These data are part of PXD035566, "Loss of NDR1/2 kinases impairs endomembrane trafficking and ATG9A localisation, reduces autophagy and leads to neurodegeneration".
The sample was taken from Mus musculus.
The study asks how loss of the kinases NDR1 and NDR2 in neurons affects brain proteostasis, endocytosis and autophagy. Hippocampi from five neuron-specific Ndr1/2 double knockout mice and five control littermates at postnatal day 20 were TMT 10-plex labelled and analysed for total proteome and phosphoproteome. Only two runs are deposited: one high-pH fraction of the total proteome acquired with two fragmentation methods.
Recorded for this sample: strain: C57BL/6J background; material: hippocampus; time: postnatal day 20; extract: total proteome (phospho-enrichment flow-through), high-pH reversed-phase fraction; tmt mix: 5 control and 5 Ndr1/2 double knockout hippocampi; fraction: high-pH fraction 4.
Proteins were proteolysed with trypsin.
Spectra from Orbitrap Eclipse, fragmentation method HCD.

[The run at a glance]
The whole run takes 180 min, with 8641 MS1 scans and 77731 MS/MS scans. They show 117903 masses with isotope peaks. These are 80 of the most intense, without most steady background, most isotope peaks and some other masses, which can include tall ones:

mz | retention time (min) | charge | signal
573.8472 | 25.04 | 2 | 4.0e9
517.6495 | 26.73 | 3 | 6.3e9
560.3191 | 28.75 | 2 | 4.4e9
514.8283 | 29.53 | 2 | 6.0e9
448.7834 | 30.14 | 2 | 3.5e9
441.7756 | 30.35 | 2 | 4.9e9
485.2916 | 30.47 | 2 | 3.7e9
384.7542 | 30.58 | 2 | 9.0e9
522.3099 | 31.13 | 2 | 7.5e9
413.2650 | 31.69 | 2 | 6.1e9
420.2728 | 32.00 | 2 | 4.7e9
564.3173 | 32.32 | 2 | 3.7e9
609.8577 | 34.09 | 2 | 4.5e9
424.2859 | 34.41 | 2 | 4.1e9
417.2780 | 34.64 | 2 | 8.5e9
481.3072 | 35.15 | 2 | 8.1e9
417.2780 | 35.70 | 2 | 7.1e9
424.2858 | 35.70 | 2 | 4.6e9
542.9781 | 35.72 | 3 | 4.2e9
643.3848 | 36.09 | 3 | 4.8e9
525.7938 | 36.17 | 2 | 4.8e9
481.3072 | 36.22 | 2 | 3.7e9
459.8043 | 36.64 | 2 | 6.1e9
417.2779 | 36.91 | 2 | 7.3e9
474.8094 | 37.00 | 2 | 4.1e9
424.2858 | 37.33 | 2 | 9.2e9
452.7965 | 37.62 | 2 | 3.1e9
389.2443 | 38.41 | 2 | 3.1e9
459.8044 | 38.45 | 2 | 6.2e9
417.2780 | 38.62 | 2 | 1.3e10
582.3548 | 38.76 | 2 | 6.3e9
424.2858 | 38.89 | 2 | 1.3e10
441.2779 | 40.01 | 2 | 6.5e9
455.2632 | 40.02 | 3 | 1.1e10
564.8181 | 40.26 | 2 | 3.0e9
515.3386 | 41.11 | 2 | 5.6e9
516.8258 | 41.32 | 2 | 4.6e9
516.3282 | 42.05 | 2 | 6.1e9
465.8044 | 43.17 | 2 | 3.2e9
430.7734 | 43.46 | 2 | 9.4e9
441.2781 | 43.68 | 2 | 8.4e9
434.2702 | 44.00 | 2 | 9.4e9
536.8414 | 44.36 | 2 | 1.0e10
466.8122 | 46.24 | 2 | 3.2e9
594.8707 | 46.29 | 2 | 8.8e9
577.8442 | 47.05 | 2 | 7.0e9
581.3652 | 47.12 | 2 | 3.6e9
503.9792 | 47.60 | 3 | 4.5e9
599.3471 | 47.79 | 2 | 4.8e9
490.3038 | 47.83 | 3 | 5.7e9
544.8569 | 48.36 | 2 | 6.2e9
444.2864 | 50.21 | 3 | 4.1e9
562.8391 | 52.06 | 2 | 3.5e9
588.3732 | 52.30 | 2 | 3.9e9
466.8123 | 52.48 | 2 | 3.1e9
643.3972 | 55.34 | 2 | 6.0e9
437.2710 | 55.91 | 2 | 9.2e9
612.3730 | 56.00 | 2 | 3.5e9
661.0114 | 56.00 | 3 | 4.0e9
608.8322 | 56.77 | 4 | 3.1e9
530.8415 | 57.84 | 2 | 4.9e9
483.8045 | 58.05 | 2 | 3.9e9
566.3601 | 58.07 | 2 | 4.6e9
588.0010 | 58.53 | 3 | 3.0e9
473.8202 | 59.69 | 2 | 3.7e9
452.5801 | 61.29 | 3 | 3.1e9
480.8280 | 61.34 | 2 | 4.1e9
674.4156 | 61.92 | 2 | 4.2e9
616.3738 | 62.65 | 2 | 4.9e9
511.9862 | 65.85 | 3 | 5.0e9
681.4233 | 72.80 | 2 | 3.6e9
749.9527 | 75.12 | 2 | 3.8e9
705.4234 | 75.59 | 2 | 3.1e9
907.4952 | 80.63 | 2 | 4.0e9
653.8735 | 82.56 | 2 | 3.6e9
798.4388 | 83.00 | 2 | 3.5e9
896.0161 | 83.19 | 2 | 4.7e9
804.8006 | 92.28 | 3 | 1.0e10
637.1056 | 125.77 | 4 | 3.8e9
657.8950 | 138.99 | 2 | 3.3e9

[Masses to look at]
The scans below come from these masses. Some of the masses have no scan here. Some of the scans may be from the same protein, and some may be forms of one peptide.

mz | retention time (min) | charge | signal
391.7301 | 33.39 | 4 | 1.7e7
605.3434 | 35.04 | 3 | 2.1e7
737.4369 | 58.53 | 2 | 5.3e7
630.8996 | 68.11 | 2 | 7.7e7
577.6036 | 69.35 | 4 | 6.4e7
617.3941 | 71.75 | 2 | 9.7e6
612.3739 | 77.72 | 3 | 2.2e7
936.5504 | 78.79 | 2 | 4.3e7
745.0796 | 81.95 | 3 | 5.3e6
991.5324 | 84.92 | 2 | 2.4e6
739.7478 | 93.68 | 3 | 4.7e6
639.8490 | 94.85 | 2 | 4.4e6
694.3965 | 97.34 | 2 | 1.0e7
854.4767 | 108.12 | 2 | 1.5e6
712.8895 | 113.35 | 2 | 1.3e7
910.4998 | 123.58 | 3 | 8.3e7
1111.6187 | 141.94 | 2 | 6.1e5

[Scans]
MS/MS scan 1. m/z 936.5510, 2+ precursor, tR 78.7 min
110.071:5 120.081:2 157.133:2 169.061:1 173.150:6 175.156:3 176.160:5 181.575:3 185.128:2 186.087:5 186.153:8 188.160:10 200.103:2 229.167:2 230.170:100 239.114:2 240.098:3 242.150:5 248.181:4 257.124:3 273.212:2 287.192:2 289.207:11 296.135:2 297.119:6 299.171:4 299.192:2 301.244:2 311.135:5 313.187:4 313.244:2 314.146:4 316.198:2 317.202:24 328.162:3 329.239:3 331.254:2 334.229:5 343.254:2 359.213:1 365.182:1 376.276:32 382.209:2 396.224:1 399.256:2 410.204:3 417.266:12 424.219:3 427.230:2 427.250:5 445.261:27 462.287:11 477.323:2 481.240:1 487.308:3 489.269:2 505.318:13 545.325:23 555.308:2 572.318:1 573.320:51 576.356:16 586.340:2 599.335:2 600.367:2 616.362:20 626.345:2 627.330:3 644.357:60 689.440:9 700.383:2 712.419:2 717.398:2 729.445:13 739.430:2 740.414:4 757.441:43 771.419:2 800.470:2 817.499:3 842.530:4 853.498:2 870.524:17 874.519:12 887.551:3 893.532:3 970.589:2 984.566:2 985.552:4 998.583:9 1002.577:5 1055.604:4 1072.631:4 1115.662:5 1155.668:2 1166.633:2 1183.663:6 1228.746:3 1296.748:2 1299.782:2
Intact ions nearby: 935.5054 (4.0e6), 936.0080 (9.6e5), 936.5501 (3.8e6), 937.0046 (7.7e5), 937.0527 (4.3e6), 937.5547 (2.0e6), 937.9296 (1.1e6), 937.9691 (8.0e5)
Putative peptide: [TMT6plex]-SQQALLQGQLAEK[TMT6plex], near certain, 99%
What each peak is: AL-CO internal = 157.13, AL internal = 185.13, QG internal = 186.09, QA internal = 200.10, cleaved tag = 230.17, LQ internal = 242.15, QQ internal = 257.12, a(1) = 289.21, LQG internal = 299.17, QAL internal = 313.19, QGQ internal = 314.15, b(1) = 317.20, QQA internal = 328.16, y(1) = 376.28, a(2) = 417.27, LQGQ internal = 427.23, b(2)-H2O = 427.25, b(2) = 445.26, y(2)-H2O = 487.31, y(2) = 505.32, a(3) = 545.33, b(3)-H2O = 555.31, b(3) = 573.32, y(3) = 576.36, a(4) = 616.36, b(4)-H2O = 626.35, b(4)-NH3 = 627.33, b(4) = 644.36, y(4) = 689.44, a(5) = 729.45, b(5)-H2O = 739.43, b(5)-NH3 = 740.41, b(5) = 757.44, y(5)-NH3 = 800.47, y(5) = 817.50, a(6) = 842.53, b(6)-NH3 = 853.50, b(6) = 870.52, y(6) = 874.52, a(7) = 970.59, y(7)-H2O = 984.57, y(7)-NH3 = 985.55, b(7) = 998.58, y(7) = 1002.58, b(8) = 1055.60, y(8) = 1115.66, a(9) = 1155.67, b(9)-NH3 = 1166.63, b(9) = 1183.66, y(9) = 1228.75, b(10) = 1296.75, y(10) = 1299.78

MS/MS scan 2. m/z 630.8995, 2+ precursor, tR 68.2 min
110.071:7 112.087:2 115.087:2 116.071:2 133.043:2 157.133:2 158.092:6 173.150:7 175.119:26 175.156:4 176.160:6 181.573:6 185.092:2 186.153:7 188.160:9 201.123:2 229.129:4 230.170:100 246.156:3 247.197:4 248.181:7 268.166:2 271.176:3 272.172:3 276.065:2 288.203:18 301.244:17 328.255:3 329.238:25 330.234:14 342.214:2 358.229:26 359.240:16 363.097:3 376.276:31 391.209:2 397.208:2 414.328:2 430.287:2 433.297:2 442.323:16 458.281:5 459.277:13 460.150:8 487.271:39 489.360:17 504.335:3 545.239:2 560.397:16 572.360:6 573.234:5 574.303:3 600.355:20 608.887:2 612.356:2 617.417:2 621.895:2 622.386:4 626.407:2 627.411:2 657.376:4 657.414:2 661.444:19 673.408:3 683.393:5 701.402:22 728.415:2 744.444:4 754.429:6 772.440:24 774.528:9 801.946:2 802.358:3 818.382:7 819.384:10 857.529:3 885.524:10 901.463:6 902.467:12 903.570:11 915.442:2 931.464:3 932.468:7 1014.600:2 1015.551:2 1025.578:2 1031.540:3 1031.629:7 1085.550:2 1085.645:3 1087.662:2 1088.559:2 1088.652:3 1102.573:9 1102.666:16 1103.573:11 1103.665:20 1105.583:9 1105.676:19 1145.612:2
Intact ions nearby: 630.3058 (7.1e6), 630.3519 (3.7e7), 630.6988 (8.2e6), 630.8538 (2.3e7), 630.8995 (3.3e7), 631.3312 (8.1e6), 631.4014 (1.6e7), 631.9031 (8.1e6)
Putative peptide: [TMT6plex]-QELTALK[TMT6plex], near certain, 99%
What each peak is: cleaved tag = 230.17, a(1) = 330.23, b(1) = 358.23, y(1) = 376.28, a(2) = 459.28, b(2) = 487.27, y(2) = 489.36, y(3) = 560.40, a(3) = 572.36, b(3) = 600.36, parent-H2O^2 = 621.90, parent-NH3^2 = 622.39, y(4) = 661.44, a(4) = 673.41, b(4)-H2O = 683.39, b(4) = 701.40, a(5) = 744.44, b(5)-H2O = 754.43, b(5) = 772.44, y(5) = 774.53, a(6) = 857.53, b(6) = 885.52, y(6) = 903.57

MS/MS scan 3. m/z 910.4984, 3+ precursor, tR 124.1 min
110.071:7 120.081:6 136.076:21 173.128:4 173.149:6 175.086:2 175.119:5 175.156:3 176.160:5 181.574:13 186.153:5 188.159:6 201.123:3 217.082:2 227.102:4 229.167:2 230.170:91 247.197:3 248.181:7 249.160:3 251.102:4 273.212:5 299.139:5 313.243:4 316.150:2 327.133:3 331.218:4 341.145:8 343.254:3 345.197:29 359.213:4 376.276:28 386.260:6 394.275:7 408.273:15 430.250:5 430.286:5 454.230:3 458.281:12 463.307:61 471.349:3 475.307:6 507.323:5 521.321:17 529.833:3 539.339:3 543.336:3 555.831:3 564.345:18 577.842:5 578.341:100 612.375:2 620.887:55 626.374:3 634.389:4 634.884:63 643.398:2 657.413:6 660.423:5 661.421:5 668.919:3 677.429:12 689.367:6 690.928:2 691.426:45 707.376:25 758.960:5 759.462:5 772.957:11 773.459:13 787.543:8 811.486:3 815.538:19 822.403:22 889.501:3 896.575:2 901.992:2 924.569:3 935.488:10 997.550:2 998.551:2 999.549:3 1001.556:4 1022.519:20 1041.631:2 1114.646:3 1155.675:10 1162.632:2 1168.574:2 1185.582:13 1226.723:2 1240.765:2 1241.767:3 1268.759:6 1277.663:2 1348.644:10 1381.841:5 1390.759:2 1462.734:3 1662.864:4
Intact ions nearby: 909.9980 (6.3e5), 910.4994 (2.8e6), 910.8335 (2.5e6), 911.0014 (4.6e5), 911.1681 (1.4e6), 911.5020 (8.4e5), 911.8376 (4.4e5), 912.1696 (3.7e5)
Putative peptide: [TMT6plex]-DLK[TMT6plex]PENLLYYSLDEDSK[TMT6plex], near certain, 99%
What each peak is: imm. Y = 136.08, SL-CO internal = 173.13, SL internal = 201.12, PE internal = 227.10, cleaved tag = 230.17, YS internal = 251.10, YY-CO internal = 299.14, SLD internal = 316.15, YY internal = 327.13, PEN internal = 341.15, b(1) = 345.20, y(1) = 376.28, b(3)^2 = 408.27, a(2) = 430.29, PENL internal = 454.23, b(2) = 458.28, y(2) = 463.31, LK[TMT6plex] internal = 471.35, b(5)^2 = 521.32, b(7)-NH3^2 = 626.37, b(7)^2 = 634.88, y(4)-H2O = 689.37, b(8)^2 = 691.43, y(4) = 707.38, b(9)^2 = 772.96, b(9)^2 isotope = 773.46, a(3) = 787.54, b(3) = 815.54, y(5) = 822.40, y(6) = 935.49, y(7) = 1022.52, b(5) = 1041.63, b(6) = 1155.68, y(8) = 1185.58, a(7) = 1240.77, a(7) isotope = 1241.77, b(7) = 1268.76, y(9) = 1348.64, b(8) = 1381.84

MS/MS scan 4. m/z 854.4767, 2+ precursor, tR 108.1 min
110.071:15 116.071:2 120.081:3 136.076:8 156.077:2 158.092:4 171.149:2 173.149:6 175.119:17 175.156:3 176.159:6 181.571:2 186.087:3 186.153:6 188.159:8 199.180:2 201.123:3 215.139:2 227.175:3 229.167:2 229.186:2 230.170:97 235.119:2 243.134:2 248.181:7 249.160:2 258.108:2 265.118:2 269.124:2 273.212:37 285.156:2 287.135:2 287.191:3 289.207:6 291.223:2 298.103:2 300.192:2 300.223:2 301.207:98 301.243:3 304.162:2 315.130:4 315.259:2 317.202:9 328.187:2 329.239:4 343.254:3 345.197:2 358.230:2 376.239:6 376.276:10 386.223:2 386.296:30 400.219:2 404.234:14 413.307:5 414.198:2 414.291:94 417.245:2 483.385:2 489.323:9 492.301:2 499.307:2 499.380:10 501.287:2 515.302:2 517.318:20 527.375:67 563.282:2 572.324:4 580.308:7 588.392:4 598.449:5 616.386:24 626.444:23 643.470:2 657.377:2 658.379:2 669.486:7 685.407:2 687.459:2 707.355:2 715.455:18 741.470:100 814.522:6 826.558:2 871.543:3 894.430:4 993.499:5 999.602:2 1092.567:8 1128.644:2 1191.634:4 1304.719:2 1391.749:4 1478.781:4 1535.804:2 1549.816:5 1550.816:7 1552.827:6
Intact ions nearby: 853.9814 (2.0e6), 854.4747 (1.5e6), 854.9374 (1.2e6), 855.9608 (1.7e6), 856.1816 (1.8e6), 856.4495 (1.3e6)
Putative peptide: [TMT6plex]-SSLVVVGQEYLER, near certain, 99%
What each peak is: imm. Y = 136.08, y(1)-NH3 = 158.09, y(1) = 175.12, cleaved tag = 230.17, VGQ internal = 285.16, y(2)-NH3 = 287.14, a(1) = 289.21, SLV internal = 300.19, y(2) = 304.16, GQE internal = 315.13, b(1) = 317.20, a(2) = 376.24, b(2)-H2O = 386.22, y(3)-NH3 = 400.22, b(2) = 404.23, VGQE internal = 414.20, y(3) = 417.25, a(3) = 489.32, b(3)-H2O = 499.31, b(3) = 517.32, y(4)-NH3 = 563.28, y(4) = 580.31, a(4) = 588.39, b(4) = 616.39, a(5) = 687.46, b(5) = 715.46, b(6) = 814.52, b(7) = 871.54, y(7) = 894.43, y(8) = 993.50, b(8) = 999.60, y(9) = 1092.57, b(9) = 1128.64, y(10) = 1191.63, y(11) = 1304.72, y(12) = 1391.75

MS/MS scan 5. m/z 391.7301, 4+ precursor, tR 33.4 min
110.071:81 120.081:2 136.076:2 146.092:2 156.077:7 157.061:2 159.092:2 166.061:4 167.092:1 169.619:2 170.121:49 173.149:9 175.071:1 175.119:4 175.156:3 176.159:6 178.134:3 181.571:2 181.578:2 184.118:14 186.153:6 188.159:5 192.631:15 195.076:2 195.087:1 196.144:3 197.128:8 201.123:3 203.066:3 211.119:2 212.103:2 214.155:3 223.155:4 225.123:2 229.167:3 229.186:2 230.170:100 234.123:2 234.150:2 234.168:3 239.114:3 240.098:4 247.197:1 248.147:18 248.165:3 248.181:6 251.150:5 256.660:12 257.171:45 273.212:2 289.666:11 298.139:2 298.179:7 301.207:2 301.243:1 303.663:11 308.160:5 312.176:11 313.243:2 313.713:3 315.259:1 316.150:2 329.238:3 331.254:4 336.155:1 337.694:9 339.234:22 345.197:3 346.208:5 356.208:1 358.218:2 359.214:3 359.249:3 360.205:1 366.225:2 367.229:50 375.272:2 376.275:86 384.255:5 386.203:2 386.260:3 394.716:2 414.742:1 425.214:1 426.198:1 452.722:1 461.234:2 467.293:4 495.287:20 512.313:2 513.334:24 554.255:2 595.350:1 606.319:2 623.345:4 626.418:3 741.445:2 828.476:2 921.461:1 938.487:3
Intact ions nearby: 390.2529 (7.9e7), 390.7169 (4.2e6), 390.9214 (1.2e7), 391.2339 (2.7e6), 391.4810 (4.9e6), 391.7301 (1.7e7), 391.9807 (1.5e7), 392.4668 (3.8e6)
Putative peptide: [TMT6plex]-HQQLSDLHK[TMT6plex], near certain, 99%
What each peak is: imm. H = 110.07, SD-CO internal = 175.07, b(1)^2 = 184.12, LS internal = 201.12, SD internal = 203.07, LH-CO internal = 223.16, cleaved tag = 230.17, b(2)^2 = 248.15, LH internal = 251.15, y(2)^2 = 257.17, LSD-H2O internal = 298.14, b(3)-NH3^2 = 303.66, b(3)^2 = 312.18, y(3)^2 = 313.71, LSD internal = 316.15, a(1) = 339.23, y(1)-NH3 = 359.25, b(4)-NH3^2 = 360.21, b(1) = 367.23, y(1) = 376.28, y(5)^2 = 414.74, b(6)-NH3^2 = 461.23, a(2) = 467.29, b(2) = 495.29, y(2) = 513.33, a(3) = 595.35, b(3)-NH3 = 606.32, b(3) = 623.35, y(3) = 626.42, y(4) = 741.45, y(5) = 828.48, b(6)-NH3 = 921.46, b(6) = 938.49

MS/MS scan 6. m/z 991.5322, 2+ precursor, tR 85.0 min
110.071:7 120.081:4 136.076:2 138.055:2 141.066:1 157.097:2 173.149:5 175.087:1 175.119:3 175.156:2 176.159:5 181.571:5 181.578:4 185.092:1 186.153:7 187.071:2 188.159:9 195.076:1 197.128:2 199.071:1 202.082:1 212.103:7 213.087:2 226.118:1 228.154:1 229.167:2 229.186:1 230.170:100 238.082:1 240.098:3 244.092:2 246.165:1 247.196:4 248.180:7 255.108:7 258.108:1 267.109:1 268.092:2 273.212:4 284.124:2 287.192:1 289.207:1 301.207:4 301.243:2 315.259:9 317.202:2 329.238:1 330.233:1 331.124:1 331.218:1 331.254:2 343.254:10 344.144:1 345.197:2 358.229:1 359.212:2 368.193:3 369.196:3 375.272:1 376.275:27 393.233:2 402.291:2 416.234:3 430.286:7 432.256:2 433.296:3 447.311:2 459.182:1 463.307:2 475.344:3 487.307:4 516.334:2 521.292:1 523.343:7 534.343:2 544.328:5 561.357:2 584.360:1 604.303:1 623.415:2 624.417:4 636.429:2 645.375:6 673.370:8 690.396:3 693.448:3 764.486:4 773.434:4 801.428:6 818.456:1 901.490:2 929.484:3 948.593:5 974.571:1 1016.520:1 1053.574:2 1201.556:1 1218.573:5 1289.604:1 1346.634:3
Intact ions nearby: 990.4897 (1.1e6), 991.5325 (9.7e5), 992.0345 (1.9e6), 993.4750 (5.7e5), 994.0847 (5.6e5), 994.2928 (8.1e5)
Putative peptide: [TMT6plex]-LSGGEQQSSDAGLFK[TMT6plex], near certain, 99%
What each peak is: imm. F = 120.08, SGG internal = 202.08, cleaved tag = 230.17, GGE internal = 244.09, a(1) = 315.26, SGGE internal = 331.12, b(1) = 343.25, y(1) = 376.28, a(2) = 402.29, b(2) = 430.29, b(3) = 487.31, a(4) = 516.33, y(2) = 523.34, b(4) = 544.33, y(3) = 636.43, a(5) = 645.38, b(5) = 673.37, y(4) = 693.45, y(5) = 764.49, a(6) = 773.43, b(6) = 801.43, a(7) = 901.49, b(7) = 929.48, b(8) = 1016.52, y(8) = 1053.57, b(10)-NH3 = 1201.56, b(10) = 1218.57, b(11) = 1289.60, b(12) = 1346.63

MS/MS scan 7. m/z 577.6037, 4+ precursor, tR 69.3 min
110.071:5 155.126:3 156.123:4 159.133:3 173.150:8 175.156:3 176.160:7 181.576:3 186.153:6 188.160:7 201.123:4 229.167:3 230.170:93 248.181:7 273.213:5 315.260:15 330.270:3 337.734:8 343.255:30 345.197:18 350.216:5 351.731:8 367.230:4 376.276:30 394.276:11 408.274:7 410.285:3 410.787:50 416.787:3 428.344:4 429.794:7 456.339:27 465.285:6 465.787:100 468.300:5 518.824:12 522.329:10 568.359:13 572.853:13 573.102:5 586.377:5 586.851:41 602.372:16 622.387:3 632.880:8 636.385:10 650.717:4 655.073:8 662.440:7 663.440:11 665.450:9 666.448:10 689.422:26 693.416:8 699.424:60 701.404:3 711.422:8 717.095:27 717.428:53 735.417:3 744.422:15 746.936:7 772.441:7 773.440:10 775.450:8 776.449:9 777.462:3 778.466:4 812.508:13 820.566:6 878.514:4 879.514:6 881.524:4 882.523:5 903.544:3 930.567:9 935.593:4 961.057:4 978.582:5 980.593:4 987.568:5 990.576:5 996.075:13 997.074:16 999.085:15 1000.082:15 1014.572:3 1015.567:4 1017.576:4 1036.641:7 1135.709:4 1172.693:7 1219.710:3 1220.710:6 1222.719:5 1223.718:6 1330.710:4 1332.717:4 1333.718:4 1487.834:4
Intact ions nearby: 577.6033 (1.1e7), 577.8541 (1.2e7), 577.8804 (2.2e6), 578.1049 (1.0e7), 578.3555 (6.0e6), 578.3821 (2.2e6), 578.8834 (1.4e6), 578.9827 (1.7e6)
Putative peptide: [TMT6plex]-DK[TMT6plex]LDLEVTDSK[TMT6plex]K[TMT6plex], near certain, 99%
What each peak is: cleaved tag = 230.17, b(1) = 345.20, b(2)^2 = 351.73, y(1) = 376.28, b(3)^2 = 408.27, y(3)^2 = 410.79, b(4)^2 = 465.79, y(4)^2 = 468.30, y(5)^2 = 518.82, b(5)^2 = 522.33, y(6)^2 = 568.36, parent-H2O^4 = 573.10, K[TMT6plex]LD internal = 586.38, b(6)^2 = 586.85, y(7)^2 = 632.88, b(7)^2 = 636.39, y(11)^3 = 655.07, y(8)^2 = 689.42, b(9)-H2O^2 = 735.42, b(9)^2 = 744.42, y(9)^2 = 746.94, y(3) = 820.57, b(4) = 930.57, y(4) = 935.59, y(5) = 1036.64, y(6) = 1135.71, b(6) = 1172.69, b(9) = 1487.83

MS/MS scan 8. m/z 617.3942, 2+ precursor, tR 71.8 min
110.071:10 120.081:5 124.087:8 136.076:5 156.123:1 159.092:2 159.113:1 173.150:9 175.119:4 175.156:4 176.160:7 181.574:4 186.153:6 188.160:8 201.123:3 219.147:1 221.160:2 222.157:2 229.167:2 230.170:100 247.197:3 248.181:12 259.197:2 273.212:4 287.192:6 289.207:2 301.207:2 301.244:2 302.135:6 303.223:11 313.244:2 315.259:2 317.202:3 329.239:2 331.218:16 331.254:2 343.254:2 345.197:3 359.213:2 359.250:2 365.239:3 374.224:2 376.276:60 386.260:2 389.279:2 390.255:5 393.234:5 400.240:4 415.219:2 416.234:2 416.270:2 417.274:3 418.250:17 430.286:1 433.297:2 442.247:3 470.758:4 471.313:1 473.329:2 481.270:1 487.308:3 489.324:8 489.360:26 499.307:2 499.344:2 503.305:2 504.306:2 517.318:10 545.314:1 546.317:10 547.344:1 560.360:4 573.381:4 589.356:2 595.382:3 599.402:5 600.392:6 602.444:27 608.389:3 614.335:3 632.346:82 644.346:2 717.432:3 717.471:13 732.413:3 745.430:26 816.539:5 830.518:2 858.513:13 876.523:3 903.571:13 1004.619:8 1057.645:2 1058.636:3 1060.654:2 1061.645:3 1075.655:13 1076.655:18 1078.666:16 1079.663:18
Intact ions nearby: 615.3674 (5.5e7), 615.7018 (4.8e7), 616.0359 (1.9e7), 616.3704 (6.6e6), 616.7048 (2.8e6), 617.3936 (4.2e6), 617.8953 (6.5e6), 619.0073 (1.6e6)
Putative peptide: [TMT6plex]-TSVDIIK[TMT6plex], very likely, 95%
What each peak is: cleaved tag = 230.17, SVD internal = 302.14, a(1) = 303.22, b(1) = 331.22, y(1)-NH3 = 359.25, y(1) = 376.28, a(2) = 390.26, b(2)-H2O = 400.24, SVDI internal = 415.22, b(2) = 418.25, a(3) = 489.32, y(2) = 489.36, b(3)-H2O = 499.31, b(3) = 517.32, y(3) = 602.44, parent-H2O^2 = 608.39, b(4)-H2O = 614.34, b(4) = 632.35, a(5) = 717.43, y(4) = 717.47, b(5) = 745.43, y(5) = 816.54, a(6) = 830.52, b(6) = 858.51, y(6) = 903.57

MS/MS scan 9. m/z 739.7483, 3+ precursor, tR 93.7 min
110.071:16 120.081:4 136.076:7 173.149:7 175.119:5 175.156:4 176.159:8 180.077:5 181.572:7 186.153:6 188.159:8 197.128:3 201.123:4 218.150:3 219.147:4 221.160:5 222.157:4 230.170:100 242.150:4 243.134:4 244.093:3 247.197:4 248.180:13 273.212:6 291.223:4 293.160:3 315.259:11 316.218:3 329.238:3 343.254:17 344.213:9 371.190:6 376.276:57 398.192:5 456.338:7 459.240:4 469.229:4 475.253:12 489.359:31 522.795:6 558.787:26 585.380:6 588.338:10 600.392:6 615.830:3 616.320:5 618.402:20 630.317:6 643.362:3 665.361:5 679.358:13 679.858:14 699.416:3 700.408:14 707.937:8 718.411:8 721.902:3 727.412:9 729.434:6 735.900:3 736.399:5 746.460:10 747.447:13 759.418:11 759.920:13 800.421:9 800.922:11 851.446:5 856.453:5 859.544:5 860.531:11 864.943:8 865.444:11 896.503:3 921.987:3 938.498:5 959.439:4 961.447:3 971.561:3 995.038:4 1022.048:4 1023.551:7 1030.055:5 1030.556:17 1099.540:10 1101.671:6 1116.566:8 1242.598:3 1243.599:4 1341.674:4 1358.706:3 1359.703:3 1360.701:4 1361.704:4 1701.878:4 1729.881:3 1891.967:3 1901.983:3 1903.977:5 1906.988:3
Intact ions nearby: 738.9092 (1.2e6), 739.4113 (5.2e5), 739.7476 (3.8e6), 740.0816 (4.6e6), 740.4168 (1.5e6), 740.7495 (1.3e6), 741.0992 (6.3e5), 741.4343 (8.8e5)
Putative peptide: [TMT6plex]-NMIREQDLQLEELK[TMT6plex], near certain, 99%
What each peak is: cleaved tag = 230.17, a(1) = 316.22, b(1) = 344.21, QLE internal = 371.19, y(1) = 376.28, b(2) = 475.25, y(2) = 489.36, b(7)^2 = 558.79, b(3) = 588.34, y(3)-H2O = 600.39, y(3) = 618.40, b(9)^2 = 679.36, b(9)^2 isotope = 679.86, b(4)-NH3 = 727.41, y(4)-H2O = 729.43, b(10)^2 = 735.90, b(10)^2 isotope = 736.40, y(4) = 747.45, b(11)^2 = 800.42, b(11)^2 isotope = 800.92, b(5)-NH3 = 856.45, y(5) = 860.53, b(12)^2 = 864.94, b(12)^2 isotope = 865.44, y(6)-NH3 = 971.56, b(7)-NH3 = 1099.54, y(7) = 1101.67, b(7) = 1116.57

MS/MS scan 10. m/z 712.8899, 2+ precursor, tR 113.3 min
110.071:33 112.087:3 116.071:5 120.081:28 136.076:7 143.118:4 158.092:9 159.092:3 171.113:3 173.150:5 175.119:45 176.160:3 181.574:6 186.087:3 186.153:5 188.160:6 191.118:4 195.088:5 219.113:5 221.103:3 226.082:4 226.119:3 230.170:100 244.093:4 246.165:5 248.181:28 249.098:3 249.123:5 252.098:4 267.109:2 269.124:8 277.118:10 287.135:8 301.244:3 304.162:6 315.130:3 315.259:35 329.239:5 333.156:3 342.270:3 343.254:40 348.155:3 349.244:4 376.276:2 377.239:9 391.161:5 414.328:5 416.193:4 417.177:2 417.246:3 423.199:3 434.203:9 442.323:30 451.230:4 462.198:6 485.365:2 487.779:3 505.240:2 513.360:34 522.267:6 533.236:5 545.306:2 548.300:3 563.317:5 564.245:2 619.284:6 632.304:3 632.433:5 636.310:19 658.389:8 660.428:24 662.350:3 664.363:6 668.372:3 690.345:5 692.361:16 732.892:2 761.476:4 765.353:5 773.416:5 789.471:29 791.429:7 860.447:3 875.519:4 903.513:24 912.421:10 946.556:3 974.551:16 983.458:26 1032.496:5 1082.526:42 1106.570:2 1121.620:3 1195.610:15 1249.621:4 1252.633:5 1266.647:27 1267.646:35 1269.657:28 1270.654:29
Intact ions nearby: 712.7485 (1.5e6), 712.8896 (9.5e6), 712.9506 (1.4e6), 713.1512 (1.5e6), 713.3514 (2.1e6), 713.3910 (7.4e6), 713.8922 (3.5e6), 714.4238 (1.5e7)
Putative peptide: [TMT6plex]-IVAFENAFER, near certain, 99%
What each peak is: imm. R-NH3 = 112.09, imm. F = 120.08, VA-CO internal = 143.12, y(1)-NH3 = 158.09, VA internal = 171.11, y(1) = 175.12, NA internal = 186.09, AF-CO internal = 191.12, AF internal = 219.11, EN-H2O internal = 226.08, cleaved tag = 230.17, EN internal = 244.09, FE-CO internal = 249.12, FE internal = 277.12, y(2)-NH3 = 287.14, y(2) = 304.16, ENA internal = 315.13, a(1) = 315.26, NAF internal = 333.16, b(1) = 343.25, AFE internal = 348.16, FEN internal = 391.16, a(2) = 414.33, y(3)-NH3 = 434.20, b(2) = 442.32, y(3) = 451.23, AFEN internal = 462.20, a(3) = 485.37, y(4)-NH3 = 505.24, b(3) = 513.36, y(4) = 522.27, y(5)-NH3 = 619.28, a(4) = 632.43, y(5) = 636.31, b(4) = 660.43, a(5) = 761.48, y(6) = 765.35, b(5) = 789.47, a(6) = 875.52, b(6) = 903.51, y(7) = 912.42, a(7) = 946.56, b(7) = 974.55, y(8) = 983.46, y(9) = 1082.53, b(8) = 1121.62

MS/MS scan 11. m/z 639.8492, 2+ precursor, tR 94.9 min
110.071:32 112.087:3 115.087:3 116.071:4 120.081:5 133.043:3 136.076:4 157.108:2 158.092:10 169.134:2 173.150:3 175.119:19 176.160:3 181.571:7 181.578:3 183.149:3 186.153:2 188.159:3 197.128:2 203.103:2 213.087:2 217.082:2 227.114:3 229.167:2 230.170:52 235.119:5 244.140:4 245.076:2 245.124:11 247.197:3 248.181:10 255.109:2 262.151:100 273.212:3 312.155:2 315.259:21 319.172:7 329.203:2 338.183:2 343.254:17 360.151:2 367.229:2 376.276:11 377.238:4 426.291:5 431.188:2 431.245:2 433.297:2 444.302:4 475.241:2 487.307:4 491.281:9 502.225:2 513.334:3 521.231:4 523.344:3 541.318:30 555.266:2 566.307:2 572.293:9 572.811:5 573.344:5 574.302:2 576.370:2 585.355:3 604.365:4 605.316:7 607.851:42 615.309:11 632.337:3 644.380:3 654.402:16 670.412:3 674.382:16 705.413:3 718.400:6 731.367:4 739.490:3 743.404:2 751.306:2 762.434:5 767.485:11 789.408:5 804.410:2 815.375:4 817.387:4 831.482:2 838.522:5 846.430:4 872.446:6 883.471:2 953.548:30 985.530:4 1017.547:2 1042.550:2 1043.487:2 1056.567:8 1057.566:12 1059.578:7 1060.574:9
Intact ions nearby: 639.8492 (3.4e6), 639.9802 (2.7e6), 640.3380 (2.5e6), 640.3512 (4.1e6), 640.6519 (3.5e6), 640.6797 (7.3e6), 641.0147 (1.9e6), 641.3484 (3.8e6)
Putative peptide: [TMT6plex]-LM[Oxidation]DLLADSR, near certain, 99%
What each peak is: imm. R-NH3 = 112.09, y(1)-H2O = 157.11, y(1)-NH3 = 158.09, y(1) = 175.12, cleaved tag = 230.17, y(2)-H2O = 244.14, y(2)-NH3 = 245.12, y(2) = 262.15, a(1) = 315.26, b(1) = 343.25, y(3)-NH3 = 360.15, b(2)-CH4SO = 426.29, y(4)-NH3 = 431.19, b(3)-CH4SO = 541.32, b(3) = 605.32, parent-CH4SO^2 = 607.85, b(4)-CH4SO = 654.40, y(6) = 674.38, b(4) = 718.40, b(5)-CH4SO = 767.49, y(7) = 789.41, b(5) = 831.48, b(6)-CH4SO = 838.52, y(8)-CH4SO = 872.45, b(7)-CH4SO = 953.55, b(7) = 1017.55

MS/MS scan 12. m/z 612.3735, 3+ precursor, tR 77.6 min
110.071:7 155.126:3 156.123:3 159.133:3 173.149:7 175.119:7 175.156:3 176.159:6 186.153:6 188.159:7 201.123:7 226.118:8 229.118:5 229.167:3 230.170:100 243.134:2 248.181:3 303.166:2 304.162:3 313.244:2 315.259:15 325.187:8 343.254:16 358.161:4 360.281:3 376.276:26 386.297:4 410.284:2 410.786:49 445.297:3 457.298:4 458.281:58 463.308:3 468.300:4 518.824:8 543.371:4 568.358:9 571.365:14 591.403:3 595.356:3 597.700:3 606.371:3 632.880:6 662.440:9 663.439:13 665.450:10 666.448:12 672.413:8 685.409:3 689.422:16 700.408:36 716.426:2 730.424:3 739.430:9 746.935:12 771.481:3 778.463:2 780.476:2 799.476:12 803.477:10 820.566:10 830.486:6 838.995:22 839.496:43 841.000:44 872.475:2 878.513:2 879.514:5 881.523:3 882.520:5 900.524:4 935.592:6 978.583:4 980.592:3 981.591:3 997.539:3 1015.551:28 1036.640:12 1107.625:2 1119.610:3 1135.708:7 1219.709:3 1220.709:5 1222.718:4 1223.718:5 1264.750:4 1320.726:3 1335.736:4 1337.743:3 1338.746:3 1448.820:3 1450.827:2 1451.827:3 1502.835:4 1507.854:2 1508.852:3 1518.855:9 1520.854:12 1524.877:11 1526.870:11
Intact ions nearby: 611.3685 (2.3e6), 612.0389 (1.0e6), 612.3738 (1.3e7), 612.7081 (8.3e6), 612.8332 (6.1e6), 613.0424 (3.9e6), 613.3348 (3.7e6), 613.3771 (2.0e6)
Against scan 7, the neutral mass is about 472.29 Da lighter. Recurring here: that scan's y(4)^2, y(5), y(5)^2, y(6), y(6)^2, y(7)^2, y(8)^2 and y(9)^2. Shifted by that mass: that scan's b(4) to 458.28 (b(2) here), b(6) to 700.41 (b(4) here), b(9) to 1015.55 (b(7) here).
Putative peptide: [TMT6plex]-LDLEVTDSK[TMT6plex]K[TMT6plex], very likely, 95%
What each peak is: VT internal = 201.12, DL internal = 229.12, cleaved tag = 230.17, LE internal = 243.13, a(1) = 315.26, b(1) = 343.25, DLE internal = 358.16, y(1) = 376.28, y(3)^2 = 410.79, SK[TMT6plex] internal = 445.30, b(2) = 458.28, y(4)^2 = 468.30, y(5)^2 = 518.82, a(3) = 543.37, y(6)^2 = 568.36, b(3) = 571.37, parent-H2O^3 = 606.37, y(7)^2 = 632.88, a(4) = 672.41, y(8)^2 = 689.42, b(4) = 700.41, b(9)^2 = 730.42, y(9)^2 = 746.94, a(5) = 771.48, b(5) = 799.48, y(3) = 820.57, b(6)-H2O = 882.52, b(6) = 900.52, y(4) = 935.59, b(7)-H2O = 997.54, b(7) = 1015.55, y(5) = 1036.64, y(6) = 1135.71, y(7) = 1264.75

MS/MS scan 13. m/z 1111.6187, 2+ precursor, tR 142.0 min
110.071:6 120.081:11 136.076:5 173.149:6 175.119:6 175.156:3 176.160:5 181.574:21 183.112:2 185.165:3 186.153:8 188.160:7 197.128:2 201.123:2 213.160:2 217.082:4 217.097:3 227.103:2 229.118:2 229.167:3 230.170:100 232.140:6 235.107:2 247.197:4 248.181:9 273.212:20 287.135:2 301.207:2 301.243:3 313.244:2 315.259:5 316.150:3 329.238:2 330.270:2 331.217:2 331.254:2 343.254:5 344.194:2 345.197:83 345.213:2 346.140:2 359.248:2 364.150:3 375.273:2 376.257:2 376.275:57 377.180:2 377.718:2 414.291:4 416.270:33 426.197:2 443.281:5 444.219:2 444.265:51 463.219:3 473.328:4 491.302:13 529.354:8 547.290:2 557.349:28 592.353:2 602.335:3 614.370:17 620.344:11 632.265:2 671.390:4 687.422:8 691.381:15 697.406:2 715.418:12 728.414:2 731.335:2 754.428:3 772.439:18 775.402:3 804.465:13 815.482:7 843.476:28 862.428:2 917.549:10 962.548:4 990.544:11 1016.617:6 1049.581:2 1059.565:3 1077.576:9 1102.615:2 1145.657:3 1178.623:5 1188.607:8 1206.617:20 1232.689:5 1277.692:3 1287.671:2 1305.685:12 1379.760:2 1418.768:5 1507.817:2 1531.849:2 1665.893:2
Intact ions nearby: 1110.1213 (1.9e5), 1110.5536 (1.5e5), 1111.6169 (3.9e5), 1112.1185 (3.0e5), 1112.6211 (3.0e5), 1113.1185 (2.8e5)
Putative peptide: [TMT6plex]-DVLGTGAFSEVILAEDK[TMT6plex], near certain, 99%
What each peak is: imm. F = 120.08, VL-CO internal = 185.17, EV-CO internal = 201.12, VL internal = 213.16, SE internal = 217.08, FS-H2O internal = 217.10, EV internal = 229.12, cleaved tag = 230.17, FS internal = 235.11, GTGA internal = 287.14, SEV internal = 316.15, b(1) = 345.20, FSE-H2O internal = 346.14, y(1)-NH3 = 359.25, FSE internal = 364.15, y(1) = 376.28, TGAF internal = 377.18, a(2) = 416.27, b(2) = 444.27, FSEV internal = 463.22, y(2) = 491.30, a(3) = 529.35, b(3) = 557.35, y(3)-H2O = 602.34, b(4) = 614.37, y(3) = 620.34, a(5) = 687.42, y(4) = 691.38, b(5)-H2O = 697.41, b(5) = 715.42, b(6) = 772.44, y(5) = 804.47, a(7) = 815.48, b(7) = 843.48, y(6) = 917.55, a(8) = 962.55, b(8) = 990.54, y(7) = 1016.62, a(9) = 1049.58, b(9)-H2O = 1059.57, b(9) = 1077.58, parent-H2O^2 = 1102.62, y(8) = 1145.66, a(10) = 1178.62, b(10)-H2O = 1188.61, b(10) = 1206.62, y(9) = 1232.69, a(11) = 1277.69, b(11)-H2O = 1287.67, b(11) = 1305.69, y(10) = 1379.76, b(12) = 1418.77, y(12) = 1507.82, b(13) = 1531.85, y(14) = 1665.89

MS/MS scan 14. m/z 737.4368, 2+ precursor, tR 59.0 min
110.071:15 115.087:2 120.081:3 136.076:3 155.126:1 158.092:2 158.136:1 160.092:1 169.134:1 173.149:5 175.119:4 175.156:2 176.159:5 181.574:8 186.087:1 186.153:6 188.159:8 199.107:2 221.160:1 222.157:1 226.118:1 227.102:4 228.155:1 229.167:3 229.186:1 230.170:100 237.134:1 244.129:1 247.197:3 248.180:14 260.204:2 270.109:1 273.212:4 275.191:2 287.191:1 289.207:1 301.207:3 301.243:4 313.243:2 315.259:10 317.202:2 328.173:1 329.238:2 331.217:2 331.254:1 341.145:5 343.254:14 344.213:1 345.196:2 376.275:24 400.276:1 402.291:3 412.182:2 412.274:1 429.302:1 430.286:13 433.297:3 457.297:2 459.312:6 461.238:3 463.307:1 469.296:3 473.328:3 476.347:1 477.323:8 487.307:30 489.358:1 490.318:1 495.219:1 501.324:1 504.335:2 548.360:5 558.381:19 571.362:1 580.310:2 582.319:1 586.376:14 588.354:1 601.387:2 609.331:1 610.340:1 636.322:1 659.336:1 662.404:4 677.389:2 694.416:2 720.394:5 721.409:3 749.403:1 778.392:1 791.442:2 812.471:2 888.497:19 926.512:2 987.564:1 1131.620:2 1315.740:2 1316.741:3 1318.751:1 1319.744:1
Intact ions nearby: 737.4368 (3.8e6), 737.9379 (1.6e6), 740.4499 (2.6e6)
Putative peptide: [TMT6plex]-LSGVPENATK[TMT6plex], near certain, 99%
What each peak is: SGV-H2O internal = 226.12, cleaved tag = 230.17, SGV internal = 244.13, a(1) = 315.26, PEN internal = 341.15, b(1) = 343.25, y(1) = 376.28, a(2) = 402.29, PENA internal = 412.18, b(2)-H2O = 412.27, b(2) = 430.29, a(3) = 459.31, b(3)-H2O = 469.30, y(2) = 477.32, b(3) = 487.31, y(3) = 548.36, a(4) = 558.38, b(4) = 586.38, y(4) = 662.40, y(5) = 791.44, b(6) = 812.47, y(6) = 888.50, b(7) = 926.51, y(7) = 987.56, y(9) = 1131.62

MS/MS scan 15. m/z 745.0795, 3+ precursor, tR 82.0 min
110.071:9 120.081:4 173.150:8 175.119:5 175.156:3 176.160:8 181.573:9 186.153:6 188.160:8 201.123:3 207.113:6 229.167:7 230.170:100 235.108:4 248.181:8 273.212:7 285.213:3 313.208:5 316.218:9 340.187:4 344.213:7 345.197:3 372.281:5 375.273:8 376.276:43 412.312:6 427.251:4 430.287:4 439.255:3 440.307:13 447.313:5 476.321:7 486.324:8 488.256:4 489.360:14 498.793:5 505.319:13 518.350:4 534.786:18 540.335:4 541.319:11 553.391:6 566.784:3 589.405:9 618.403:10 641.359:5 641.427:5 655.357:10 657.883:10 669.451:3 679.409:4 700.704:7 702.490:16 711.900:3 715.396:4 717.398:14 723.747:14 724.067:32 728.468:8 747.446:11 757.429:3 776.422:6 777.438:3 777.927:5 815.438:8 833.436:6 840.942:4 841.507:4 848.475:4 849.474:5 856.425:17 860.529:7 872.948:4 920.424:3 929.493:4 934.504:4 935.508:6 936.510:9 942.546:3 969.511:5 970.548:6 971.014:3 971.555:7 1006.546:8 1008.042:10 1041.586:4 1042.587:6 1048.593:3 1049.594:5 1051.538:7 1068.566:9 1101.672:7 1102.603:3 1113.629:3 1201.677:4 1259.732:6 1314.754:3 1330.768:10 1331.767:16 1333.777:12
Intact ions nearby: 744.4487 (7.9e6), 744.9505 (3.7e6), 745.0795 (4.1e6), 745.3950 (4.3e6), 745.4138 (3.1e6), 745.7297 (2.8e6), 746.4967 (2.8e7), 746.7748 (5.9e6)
Relative to scan 9, the neutral mass is about 15.99 Da heavier. Recurring here: that scan's b(1), y(1), y(2), y(3), y(4), y(5) and y(7). Moved by the same mass, divided by the ion's charge: scan 9's b(7)^2 to 566.78, b(12)^2 to 872.95.
Putative peptide: [TMT6plex]-NM[Oxidation]IREQDLQLEELK[TMT6plex], near certain, 99%
What each peak is: cleaved tag = 230.17, a(1) = 316.22, b(1) = 344.21, y(1) = 376.28, b(2)-CH4SO = 427.25, y(2) = 489.36, b(3)-CH4SO = 540.34, b(7)^2 = 566.78, y(3) = 618.40, parent-CH4SO^3 = 723.75, y(4) = 747.45, y(5) = 860.53, b(12)^2 = 872.95, y(13)-H2O^2 = 936.51, y(6)-NH3 = 971.56, b(7)-CH4SO = 1068.57, y(7) = 1101.67
Looks chimeric with: [TMT6plex]-M[Oxidation]LDAEDIVGTARPDEK[TMT6plex] [z=3] - y(2) = 505.32, y(4) = 717.40, b(6) = 920.42, y(8) = 1102.60, y(9) = 1201.68, y(10) = 1314.75

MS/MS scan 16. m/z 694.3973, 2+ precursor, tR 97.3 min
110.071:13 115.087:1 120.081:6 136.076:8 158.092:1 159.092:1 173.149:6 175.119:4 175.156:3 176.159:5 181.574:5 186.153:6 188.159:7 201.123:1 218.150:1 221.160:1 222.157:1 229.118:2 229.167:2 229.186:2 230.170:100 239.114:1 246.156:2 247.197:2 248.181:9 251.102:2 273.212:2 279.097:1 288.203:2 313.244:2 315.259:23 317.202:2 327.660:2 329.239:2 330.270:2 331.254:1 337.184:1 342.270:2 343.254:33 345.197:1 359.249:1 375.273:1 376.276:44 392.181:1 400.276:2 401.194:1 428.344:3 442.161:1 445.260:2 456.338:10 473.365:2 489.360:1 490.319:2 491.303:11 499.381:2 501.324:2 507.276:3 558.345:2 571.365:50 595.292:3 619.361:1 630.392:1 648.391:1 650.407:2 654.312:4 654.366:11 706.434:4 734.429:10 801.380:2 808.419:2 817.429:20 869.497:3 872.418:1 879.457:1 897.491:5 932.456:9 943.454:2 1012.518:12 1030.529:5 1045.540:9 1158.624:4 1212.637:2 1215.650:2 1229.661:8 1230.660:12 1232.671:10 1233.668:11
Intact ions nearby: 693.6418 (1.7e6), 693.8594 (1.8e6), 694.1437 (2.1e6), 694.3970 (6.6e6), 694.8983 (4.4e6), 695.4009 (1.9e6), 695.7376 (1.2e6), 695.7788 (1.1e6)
Putative peptide: [TMT6plex]-LLDYYDK[TMT6plex], near certain, 99%
What each peak is: imm. Y = 136.08, LD-CO internal = 201.12, LD internal = 229.12, cleaved tag = 230.17, DY-CO internal = 251.10, DY internal = 279.10, a(1) = 315.26, b(1) = 343.25, y(1)-NH3 = 359.25, y(1) = 376.28, LDY internal = 392.18, a(2) = 428.34, DYY internal = 442.16, b(2) = 456.34, y(2) = 491.30, b(3) = 571.37, y(3) = 654.37, a(4) = 706.43, b(4) = 734.43, y(4) = 817.43, a(5) = 869.50, b(5) = 897.49, y(5) = 932.46, b(6) = 1012.52, y(6) = 1045.54

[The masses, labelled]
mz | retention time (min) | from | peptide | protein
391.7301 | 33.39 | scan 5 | [TMT6plex]-HQQLSDLHK[TMT6plex] | Rbm6
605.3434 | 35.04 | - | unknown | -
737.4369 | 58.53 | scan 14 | [TMT6plex]-LSGVPENATK[TMT6plex] | Rbm6
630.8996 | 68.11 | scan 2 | [TMT6plex]-QELTALK[TMT6plex] | Uso1
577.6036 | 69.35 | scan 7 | [TMT6plex]-DK[TMT6plex]LDLEVTDSK[TMT6plex]K[TMT6plex] | Uso1
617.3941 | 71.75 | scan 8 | [TMT6plex]-TSVDIIK[TMT6plex] | Acsf3 (or a close relative)
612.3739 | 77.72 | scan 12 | [TMT6plex]-LDLEVTDSK[TMT6plex]K[TMT6plex] | Uso1
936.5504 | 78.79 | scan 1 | [TMT6plex]-SQQALLQGQLAEK[TMT6plex] | Uso1
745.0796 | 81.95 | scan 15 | [TMT6plex]-NM[Oxidation]IREQDLQLEELK[TMT6plex] | Uso1
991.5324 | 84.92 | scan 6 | [TMT6plex]-LSGGEQQSSDAGLFK[TMT6plex] | Rbm6
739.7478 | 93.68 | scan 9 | [TMT6plex]-NMIREQDLQLEELK[TMT6plex] | Uso1
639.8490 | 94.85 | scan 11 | [TMT6plex]-LM[Oxidation]DLLADSR | Uso1
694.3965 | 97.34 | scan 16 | [TMT6plex]-LLDYYDK[TMT6plex] | Acsf3
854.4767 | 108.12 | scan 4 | [TMT6plex]-SSLVVVGQEYLER | Acsf3
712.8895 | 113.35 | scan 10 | [TMT6plex]-IVAFENAFER | Uso1
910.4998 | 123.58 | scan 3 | [TMT6plex]-DLK[TMT6plex]PENLLYYSLDEDSK[TMT6plex] | Camk1
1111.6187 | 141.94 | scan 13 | [TMT6plex]-DVLGTGAFSEVILAEDK[TMT6plex] | Camk1

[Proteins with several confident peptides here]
- Scans 1, 2, 7, 9, 10, 11, 12 and 15: 7 peptides of General vesicular transport factor p115 (Uso1, Q9Z1Z0). These scans cover residues 171-179, 203-212, 657-670, 744-756, 792-798 and 893-904 of its 959 residues.
- Scans 3 and 13: 2 peptides of Calcium/calmodulin-dependent protein kinase type 1 (Camk1, Q91YS8). These scans cover residues 24-40 and 141-157 of its 374 residues.
- Scans 4, 8 and 16: 3 peptides of Malonate--CoA ligase ACSF3, mitochondrial (Acsf3, Q3URE1). These scans cover residues 143-155, 300-306 and 470-476 of its 583 residues. 1 of the peptides could also come from a close relative.
- Scans 5, 6 and 14: 3 peptides of RNA binding motif protein 6 (Rbm6, S4R1W5). These scans cover residues 372-386, 460-469 and 968-976 of its 1118 residues.